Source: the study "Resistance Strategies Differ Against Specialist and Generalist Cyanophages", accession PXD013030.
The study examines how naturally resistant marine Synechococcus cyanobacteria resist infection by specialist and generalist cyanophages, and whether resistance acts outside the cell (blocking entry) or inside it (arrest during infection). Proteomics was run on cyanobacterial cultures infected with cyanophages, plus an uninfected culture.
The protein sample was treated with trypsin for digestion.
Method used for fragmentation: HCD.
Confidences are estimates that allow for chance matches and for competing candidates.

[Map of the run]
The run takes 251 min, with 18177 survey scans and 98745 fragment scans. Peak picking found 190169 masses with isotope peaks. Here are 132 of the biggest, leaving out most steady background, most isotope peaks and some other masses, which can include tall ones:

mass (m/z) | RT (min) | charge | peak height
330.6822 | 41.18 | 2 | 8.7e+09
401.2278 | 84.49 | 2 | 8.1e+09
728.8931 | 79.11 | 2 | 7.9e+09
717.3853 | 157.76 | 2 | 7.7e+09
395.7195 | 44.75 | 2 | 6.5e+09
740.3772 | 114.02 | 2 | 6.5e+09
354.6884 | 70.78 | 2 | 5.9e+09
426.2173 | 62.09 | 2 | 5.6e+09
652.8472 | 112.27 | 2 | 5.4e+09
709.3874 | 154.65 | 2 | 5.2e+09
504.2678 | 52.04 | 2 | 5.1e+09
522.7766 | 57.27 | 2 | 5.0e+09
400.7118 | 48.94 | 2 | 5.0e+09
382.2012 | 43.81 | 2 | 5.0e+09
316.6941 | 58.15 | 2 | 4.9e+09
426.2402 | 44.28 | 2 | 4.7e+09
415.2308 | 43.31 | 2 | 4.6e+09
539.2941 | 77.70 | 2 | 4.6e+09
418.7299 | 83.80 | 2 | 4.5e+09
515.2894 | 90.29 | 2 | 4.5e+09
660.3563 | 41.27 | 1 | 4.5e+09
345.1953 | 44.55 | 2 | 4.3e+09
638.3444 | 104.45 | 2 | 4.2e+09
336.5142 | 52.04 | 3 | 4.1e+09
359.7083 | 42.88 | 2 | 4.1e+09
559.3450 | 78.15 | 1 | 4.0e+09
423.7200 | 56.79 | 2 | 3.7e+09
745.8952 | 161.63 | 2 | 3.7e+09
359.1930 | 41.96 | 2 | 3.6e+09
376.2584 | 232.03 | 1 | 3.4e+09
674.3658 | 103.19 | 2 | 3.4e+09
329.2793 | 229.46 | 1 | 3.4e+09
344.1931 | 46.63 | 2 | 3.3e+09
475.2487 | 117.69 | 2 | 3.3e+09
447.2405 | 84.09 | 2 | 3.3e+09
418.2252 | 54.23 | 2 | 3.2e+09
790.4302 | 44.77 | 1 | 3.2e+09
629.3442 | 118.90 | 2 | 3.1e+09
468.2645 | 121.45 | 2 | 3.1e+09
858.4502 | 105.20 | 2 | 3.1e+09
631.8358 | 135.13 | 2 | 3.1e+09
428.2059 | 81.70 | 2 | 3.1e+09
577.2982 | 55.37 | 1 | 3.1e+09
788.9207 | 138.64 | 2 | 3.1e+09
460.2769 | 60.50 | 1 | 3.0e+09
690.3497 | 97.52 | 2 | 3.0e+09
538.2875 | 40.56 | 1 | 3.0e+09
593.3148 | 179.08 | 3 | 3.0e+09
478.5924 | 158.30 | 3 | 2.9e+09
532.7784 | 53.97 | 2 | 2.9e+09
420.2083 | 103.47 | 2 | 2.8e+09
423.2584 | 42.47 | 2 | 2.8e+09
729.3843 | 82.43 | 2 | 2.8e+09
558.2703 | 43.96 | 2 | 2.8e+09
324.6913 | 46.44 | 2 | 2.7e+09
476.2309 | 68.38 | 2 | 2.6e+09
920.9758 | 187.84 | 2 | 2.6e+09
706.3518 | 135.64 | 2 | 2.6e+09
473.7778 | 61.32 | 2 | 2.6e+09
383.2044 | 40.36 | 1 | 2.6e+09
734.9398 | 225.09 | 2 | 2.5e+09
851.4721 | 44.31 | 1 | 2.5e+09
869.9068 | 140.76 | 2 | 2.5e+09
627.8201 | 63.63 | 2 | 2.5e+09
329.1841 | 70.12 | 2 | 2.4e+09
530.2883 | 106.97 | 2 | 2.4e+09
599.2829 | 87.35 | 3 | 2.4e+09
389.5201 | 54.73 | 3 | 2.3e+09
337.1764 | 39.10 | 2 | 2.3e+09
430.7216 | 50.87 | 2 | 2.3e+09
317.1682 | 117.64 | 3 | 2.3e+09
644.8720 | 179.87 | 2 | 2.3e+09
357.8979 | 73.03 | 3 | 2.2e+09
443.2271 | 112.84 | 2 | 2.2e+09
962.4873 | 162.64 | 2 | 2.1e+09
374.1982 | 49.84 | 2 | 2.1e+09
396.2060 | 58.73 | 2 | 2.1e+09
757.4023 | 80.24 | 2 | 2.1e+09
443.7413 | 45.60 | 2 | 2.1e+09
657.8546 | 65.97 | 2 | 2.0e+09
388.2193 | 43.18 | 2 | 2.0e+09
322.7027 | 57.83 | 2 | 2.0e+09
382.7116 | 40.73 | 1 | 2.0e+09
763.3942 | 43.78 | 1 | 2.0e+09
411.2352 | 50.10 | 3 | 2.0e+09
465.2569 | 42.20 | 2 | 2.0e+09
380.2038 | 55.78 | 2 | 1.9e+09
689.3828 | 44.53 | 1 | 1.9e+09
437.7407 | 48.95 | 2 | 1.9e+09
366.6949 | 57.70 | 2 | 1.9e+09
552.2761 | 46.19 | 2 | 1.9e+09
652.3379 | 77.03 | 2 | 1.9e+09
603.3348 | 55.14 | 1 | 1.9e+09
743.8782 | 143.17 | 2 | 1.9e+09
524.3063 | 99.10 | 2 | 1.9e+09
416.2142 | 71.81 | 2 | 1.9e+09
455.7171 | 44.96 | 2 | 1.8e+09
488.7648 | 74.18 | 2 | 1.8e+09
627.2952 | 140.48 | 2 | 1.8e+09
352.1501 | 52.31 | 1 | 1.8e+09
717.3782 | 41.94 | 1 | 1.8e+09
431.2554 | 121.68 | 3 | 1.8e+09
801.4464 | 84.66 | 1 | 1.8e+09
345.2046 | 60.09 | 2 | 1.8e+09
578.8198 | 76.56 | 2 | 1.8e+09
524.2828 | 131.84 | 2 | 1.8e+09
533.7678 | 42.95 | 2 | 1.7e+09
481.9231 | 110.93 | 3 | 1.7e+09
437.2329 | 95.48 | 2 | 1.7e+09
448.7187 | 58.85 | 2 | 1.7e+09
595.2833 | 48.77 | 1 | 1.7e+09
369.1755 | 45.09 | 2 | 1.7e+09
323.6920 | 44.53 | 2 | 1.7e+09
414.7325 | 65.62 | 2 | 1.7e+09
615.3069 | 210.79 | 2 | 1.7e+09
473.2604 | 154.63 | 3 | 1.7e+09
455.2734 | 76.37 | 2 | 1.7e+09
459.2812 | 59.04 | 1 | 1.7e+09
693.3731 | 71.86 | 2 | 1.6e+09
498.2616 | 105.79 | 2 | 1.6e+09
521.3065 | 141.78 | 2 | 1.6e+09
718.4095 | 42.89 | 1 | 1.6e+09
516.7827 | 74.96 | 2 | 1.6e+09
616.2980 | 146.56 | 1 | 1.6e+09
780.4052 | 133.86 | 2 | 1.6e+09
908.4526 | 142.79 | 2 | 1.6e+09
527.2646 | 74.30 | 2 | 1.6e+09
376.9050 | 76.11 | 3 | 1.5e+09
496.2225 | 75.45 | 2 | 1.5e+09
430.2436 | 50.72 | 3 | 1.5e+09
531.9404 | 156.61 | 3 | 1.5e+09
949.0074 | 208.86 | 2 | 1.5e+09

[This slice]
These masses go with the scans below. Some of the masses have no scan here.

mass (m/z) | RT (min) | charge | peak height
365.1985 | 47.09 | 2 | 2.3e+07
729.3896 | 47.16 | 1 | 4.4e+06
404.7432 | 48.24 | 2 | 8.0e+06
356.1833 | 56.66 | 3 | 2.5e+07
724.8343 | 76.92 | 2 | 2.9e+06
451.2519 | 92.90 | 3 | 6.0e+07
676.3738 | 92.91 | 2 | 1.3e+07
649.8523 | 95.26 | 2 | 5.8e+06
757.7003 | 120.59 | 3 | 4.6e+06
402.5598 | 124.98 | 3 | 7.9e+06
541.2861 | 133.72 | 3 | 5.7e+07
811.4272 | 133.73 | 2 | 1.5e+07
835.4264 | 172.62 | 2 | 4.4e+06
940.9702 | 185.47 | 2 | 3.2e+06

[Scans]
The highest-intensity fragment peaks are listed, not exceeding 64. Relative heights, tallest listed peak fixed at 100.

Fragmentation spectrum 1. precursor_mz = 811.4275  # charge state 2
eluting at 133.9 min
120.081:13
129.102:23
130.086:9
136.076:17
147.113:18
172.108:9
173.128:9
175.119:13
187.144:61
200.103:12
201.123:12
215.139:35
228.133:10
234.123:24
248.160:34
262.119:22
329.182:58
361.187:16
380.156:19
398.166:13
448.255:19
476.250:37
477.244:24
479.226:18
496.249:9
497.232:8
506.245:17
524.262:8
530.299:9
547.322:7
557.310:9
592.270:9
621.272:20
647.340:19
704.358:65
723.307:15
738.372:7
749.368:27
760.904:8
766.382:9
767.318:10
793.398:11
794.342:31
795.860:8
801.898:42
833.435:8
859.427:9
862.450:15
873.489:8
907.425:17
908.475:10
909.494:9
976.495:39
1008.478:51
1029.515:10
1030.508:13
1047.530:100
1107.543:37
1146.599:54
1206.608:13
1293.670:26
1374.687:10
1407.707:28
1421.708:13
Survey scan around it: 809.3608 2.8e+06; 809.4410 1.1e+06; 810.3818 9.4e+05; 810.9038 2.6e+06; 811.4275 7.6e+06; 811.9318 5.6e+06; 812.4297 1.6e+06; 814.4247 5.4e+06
Proposed peptides:
1. TLNFVANIKDEETK (confidence 0.99)
Annotated peaks: 147.113 y1; 248.160 y2; 506.245 y4; 621.272 y5; 749.368 y6; 862.450 y7; 976.495 y8; 1047.530 y9; 1146.599 y10; 1293.670 y11; 647.340 y11++; 1407.707 y12; 704.358 y12++; 760.904 y13++; 215.139 b2; 329.182 b3; 476.250 b4; 873.489 b8; 1374.687 b12; 738.372 b13++; 129.102 y1-H2O; 130.086 y1-NH3; 1029.515 y9-H2O; 1030.508 y9-NH3; 557.310 b5-H2O; 187.144 a2; 448.255 a4; 228.133 int LN; 234.123 int NF-CO; 262.119 int NF; 361.187 int NFV; 120.081 Imm-F

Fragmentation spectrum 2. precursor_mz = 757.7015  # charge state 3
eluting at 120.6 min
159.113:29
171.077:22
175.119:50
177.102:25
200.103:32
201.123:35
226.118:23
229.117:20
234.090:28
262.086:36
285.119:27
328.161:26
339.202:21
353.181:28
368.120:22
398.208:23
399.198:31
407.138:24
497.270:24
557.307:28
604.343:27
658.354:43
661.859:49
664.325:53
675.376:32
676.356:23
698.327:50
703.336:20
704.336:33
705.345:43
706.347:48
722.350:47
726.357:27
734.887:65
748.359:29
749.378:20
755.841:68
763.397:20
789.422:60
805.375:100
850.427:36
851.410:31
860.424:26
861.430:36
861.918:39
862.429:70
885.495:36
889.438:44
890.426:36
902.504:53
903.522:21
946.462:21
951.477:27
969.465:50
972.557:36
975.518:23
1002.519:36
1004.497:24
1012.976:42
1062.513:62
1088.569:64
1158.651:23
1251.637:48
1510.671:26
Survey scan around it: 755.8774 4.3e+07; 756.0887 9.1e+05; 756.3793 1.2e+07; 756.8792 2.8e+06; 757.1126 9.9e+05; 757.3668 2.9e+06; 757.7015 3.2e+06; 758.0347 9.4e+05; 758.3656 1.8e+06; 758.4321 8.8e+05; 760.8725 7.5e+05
Proposed peptides: unidentified
Part of the spectrum fits: C(cam)TYGELNASQLTR, charge 2, m/z 756.86; its peaks: 175.119 y1; 262.086 b2; 604.343 y5; 675.376 y6; 789.422 y7; 902.504 y8; 1088.569 y10; 1251.637 y11

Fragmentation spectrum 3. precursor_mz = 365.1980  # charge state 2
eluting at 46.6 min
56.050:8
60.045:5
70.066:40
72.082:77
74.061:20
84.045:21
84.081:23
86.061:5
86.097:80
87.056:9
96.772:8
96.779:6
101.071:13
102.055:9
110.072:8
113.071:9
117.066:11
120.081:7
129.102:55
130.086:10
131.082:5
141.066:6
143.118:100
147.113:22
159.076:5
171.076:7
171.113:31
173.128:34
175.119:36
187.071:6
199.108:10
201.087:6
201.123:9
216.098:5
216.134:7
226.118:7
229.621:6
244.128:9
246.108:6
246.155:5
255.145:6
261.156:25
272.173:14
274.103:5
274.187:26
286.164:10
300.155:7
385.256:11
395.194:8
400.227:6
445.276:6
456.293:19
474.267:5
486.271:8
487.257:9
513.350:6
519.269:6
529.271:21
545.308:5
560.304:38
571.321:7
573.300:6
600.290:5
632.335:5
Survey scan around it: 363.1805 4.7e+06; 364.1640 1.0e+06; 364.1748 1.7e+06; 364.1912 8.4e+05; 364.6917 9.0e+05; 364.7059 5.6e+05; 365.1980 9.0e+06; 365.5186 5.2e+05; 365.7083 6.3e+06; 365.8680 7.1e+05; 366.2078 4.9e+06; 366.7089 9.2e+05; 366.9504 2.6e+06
Proposed peptides:
1. SALADPR (confidence 0.90)
Annotated peaks: 175.119 y1; 272.173 y2; 229.621 y4++; 571.321 y5; 286.164 y5++; 159.076 b2; 255.145 y2-NH3; 141.066 b2-H2O; 60.045 a1; 131.082 a2; 300.155 int LAD; 70.066 Imm-P; 86.097 Imm-L/I

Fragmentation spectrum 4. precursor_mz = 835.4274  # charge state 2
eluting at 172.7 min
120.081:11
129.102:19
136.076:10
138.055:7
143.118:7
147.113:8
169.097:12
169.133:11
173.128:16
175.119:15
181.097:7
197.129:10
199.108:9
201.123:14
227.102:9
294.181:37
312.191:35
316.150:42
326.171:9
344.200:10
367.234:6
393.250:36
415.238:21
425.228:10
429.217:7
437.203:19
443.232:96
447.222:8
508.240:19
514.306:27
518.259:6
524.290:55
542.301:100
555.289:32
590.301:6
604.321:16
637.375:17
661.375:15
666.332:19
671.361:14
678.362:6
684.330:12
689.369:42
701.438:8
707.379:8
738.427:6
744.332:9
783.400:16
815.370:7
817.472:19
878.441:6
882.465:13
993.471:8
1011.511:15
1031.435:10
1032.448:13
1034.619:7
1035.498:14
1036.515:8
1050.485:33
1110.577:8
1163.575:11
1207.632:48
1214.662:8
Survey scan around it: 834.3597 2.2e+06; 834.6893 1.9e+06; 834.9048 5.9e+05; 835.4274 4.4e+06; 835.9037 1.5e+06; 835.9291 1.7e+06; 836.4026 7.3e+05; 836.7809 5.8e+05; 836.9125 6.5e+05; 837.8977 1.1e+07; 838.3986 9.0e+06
Proposed peptides:
1. SLDFPVEVVEPGPER (confidence 0.99)
Annotated peaks: 175.119 y1; 555.289 y5; 684.330 y6; 783.400 y7; 882.465 y8; 1011.511 y9; 1110.577 y10; 1207.632 y11; 604.321 y11++; 201.123 b2; 316.150 b3; 173.128 a2; 326.171 int PVE; 344.200 int FPV; 120.081 Imm-F

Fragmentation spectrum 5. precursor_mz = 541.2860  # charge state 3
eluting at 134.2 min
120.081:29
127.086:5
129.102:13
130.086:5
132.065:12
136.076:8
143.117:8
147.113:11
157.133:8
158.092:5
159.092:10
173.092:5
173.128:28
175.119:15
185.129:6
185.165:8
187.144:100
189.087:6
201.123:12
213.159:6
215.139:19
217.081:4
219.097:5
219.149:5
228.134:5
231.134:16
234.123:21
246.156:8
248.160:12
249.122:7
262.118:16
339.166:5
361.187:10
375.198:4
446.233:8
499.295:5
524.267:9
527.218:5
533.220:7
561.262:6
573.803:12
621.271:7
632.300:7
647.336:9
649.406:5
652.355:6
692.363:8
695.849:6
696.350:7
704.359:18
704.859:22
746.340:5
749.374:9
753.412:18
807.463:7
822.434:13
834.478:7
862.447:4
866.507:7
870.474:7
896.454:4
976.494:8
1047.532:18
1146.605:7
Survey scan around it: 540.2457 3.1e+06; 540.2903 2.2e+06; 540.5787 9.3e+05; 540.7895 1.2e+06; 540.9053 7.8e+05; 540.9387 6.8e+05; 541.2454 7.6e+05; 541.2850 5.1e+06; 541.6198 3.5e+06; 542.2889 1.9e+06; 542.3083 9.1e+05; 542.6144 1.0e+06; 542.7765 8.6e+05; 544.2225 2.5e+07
The same neutral mass as scan 1, at another charge and at about the same time. Recurring here: scan 1's y5, y6, y7, y8, y9, y10, y11++ and y12++.
Proposed peptides:
1. TLNFVANIKDEETK (confidence 0.99)
Annotated peaks: 147.113 y1; 248.160 y2; 621.271 y5; 749.374 y6; 862.447 y7; 976.494 y8; 1047.532 y9; 524.267 y9++; 1146.605 y10; 573.803 y10++; 647.336 y11++; 704.359 y12++; 215.139 b2; 129.102 y1-H2O; 130.086 y1-NH3; 231.134 y2-NH3; 695.849 y12-NH3++; 187.144 a2; 228.134 int LN; 234.123 int NF-CO; 262.118 int NF; 361.187 int NFV; 120.081 Imm-F; 696.350 y12-NH3++ iso1; 704.859 y12++ iso1

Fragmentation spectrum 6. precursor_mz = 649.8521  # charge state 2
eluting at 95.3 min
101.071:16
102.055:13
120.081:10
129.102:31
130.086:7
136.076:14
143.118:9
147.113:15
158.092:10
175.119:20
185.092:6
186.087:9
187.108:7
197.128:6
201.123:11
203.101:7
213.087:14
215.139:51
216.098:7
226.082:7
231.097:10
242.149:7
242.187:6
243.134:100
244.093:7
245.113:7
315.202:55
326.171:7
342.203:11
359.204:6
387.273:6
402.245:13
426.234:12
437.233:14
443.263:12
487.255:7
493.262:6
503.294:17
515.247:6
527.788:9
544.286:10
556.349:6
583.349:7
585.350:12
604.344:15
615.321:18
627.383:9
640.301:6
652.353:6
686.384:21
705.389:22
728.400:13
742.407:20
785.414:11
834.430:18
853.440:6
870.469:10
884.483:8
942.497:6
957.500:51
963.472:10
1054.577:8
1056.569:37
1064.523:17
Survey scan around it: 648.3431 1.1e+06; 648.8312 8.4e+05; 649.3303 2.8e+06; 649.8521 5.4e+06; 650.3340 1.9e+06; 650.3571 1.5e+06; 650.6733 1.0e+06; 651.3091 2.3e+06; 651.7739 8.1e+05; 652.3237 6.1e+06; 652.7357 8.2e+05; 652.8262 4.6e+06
Proposed peptides:
1. LEVSQDAIQPAK (confidence 0.99)
Annotated peaks: 147.113 y1; 315.202 y3; 443.263 y4; 556.349 y5; 627.383 y6; 742.407 y7; 870.469 y8; 957.500 y9; 1056.569 y10; 243.134 b2; 342.203 b3; 129.102 y1-H2O; 130.086 y1-NH3; 201.123 y2-NH3; 426.234 y4-NH3; 853.440 y8-NH3; 1064.523 b10-NH3; 215.139 a2; 187.108 int VS; 216.098 int SQ; 242.149 int IQ; 101.071 Imm-Q; 102.055 Imm-E
Further peaks fit a co-eluting peptide: ENPDLLAGQPSR, charge 2, m/z 648.83; its peaks: 175.119 y1; 244.093 b2; 359.204 y3; 544.286 y5; 615.321 y6; 728.400 y7

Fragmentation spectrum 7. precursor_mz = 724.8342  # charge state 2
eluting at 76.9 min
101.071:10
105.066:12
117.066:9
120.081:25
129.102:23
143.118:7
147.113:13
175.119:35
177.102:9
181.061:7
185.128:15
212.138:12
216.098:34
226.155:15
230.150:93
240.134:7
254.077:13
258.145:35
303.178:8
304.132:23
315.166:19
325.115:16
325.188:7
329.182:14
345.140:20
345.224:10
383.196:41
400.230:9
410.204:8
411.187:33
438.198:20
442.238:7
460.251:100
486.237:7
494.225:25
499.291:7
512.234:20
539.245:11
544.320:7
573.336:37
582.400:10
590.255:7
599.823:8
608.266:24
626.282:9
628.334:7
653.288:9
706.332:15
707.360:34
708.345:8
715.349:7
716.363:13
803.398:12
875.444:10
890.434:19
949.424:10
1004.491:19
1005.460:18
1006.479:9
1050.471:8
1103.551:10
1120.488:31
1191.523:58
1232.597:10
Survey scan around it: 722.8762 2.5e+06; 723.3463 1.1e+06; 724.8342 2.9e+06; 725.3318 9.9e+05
Proposed peptides:
1. (cam)-SLADDSSGDQLQR (confidence 0.65)
Annotated peaks: 175.119 y1; 303.178 y2; 544.320 y4; 716.363 y6; 803.398 y7; 890.434 y8; 1005.460 y9; 1120.488 y10; 1191.523 y11; 258.145 b2; 329.182 b3; 494.225 y9-H2O++; 240.134 b2-H2O; 117.066 a1; 230.150 a2; 101.071 Imm-Q

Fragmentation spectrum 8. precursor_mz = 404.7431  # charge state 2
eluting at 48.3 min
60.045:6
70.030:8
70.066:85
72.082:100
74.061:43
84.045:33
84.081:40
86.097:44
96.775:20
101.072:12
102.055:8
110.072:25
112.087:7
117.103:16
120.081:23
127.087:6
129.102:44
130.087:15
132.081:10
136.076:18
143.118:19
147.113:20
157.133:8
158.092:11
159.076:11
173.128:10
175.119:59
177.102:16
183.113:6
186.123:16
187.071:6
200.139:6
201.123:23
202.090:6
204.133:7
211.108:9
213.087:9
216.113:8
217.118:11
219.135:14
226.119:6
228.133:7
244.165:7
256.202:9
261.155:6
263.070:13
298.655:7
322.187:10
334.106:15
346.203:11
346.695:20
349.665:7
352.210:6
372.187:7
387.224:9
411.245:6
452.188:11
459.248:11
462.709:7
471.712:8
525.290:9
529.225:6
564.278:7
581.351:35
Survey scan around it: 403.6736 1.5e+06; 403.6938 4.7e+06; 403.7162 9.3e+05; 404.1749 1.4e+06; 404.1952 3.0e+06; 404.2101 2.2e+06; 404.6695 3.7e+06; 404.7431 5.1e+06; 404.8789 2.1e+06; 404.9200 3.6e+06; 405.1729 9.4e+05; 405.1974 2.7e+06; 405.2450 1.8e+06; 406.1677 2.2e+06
Proposed peptides:
1. VQGLVHR (confidence 0.30)
Annotated peaks: 175.119 y1; 411.245 y3; 581.351 y5; 228.133 b2; 158.092 y1-NH3; 346.695 y6-NH3++; 211.108 b2-NH3; 200.139 a2; 72.082 Imm-V; 84.045 Imm-Q-NH3; 86.097 Imm-L/I; 101.072 Imm-Q; 110.072 Imm-H; 112.087 Imm-R-NH3

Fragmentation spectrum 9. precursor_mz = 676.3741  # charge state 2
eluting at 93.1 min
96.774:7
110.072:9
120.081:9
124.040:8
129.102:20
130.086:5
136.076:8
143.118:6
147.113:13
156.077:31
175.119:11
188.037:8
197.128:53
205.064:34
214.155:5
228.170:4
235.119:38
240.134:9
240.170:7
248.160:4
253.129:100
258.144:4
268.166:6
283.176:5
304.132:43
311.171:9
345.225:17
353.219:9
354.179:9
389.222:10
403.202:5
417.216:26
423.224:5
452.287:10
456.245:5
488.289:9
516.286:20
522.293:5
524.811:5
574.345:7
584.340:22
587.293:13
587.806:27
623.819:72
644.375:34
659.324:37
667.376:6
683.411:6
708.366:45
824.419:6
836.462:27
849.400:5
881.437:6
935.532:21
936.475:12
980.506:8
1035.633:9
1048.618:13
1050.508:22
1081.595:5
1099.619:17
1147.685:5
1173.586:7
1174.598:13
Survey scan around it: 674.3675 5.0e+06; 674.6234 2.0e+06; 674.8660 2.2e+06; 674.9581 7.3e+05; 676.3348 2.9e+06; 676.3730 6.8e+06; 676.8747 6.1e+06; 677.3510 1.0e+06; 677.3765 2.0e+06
Proposed peptides:
1. GM(ox)VLVKPGSITPH (confidence 0.99)
Annotated peaks: 156.077 y1; 253.129 y2; 354.179 y3; 708.366 y7; 836.462 y8; 935.532 y9; 1048.618 y10; 524.811 y10++; 1147.685 y11; 574.345 y11++; 205.064 b2; 304.132 b3; 417.216 b4; 516.286 b5; 644.375 b6; 1099.619 b11; 235.119 y2-H2O; 240.134 b3-CH4SO; 353.219 b4-CH4SO; 452.287 b5-CH4SO; 389.222 a4; 488.289 a5; 228.170 int VK; 258.144 int GSI; 283.176 int KPG; 456.245 int PGSIT; 110.072 Imm-H

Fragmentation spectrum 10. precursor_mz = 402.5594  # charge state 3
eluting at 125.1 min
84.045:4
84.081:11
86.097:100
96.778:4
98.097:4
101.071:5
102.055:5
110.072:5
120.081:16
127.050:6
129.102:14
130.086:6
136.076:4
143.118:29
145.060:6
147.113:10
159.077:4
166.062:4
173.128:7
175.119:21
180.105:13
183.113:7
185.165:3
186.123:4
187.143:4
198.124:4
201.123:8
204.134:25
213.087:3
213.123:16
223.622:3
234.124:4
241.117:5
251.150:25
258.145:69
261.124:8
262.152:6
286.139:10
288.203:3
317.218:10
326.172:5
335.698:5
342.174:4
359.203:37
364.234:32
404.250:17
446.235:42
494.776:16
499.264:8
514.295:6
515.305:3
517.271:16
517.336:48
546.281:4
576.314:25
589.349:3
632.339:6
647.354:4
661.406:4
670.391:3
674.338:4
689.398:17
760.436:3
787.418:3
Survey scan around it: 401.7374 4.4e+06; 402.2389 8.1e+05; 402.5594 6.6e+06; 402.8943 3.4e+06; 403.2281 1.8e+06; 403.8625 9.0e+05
Proposed peptides:
1. IHLPDLASPSR (confidence 0.99)
Annotated peaks: 175.119 y1; 262.152 y2; 359.203 y3; 180.105 y3++; 446.235 y4; 223.622 y4++; 517.271 y5; 251.150 b2; 364.234 b3; 576.314 b5; 689.398 b6; 760.436 b7; 342.174 y3-NH3; 499.264 y5-H2O; 661.406 a6; 159.077 int AS; 213.087 int PD; 326.172 int LPD; 86.097 Imm-L/I; 110.072 Imm-H

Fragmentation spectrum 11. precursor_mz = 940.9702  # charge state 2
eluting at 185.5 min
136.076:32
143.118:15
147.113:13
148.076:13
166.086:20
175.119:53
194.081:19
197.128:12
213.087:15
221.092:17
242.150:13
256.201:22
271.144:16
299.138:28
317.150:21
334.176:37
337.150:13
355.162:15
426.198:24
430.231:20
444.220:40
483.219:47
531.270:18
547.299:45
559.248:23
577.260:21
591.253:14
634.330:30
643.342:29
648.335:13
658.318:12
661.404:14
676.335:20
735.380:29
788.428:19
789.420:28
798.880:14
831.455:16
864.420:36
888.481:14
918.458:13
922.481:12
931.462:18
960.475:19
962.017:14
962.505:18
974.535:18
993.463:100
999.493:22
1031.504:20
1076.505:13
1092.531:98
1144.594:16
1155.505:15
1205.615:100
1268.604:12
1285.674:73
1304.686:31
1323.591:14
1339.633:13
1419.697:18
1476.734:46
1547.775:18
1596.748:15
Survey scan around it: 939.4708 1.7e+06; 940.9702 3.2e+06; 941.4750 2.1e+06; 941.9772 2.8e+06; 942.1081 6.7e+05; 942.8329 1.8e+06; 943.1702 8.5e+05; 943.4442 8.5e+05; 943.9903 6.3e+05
Proposed peptides:
1. YGLAGDVLVEETSPFQR (confidence 0.99)
Annotated peaks: 175.119 y1; 547.299 y4; 634.330 y5; 735.380 y6; 864.420 y7; 993.463 y8; 1092.531 y9; 1205.615 y10; 1304.686 y11; 1476.734 y13; 1547.775 y14; 221.092 b2; 334.176 b3; 577.260 b6; 676.335 b7; 789.420 b8; 888.481 b9; 444.220 b5-H2O; 559.248 b6-H2O; 658.318 b7-H2O; 648.335 a7; 242.150 int GLA; 136.076 Imm-Y

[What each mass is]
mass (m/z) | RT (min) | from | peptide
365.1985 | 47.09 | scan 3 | SALADPR
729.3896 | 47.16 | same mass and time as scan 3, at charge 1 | SALADPR
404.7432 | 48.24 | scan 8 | VQGLVHR (only a guess)
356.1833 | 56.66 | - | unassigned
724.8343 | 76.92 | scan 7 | (cam)-SLADDSSGDQLQR (uncertain)
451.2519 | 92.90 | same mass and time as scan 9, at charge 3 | GM(ox)VLVKPGSITPH
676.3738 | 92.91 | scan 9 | GM(ox)VLVKPGSITPH
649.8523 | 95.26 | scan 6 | LEVSQDAIQPAK
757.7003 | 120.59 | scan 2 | unassigned
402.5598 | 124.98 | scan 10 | IHLPDLASPSR
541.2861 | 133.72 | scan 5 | TLNFVANIKDEETK
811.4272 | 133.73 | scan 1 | TLNFVANIKDEETK
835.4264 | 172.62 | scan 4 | SLDFPVEVVEPGPER
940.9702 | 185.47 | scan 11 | YGLAGDVLVEETSPFQR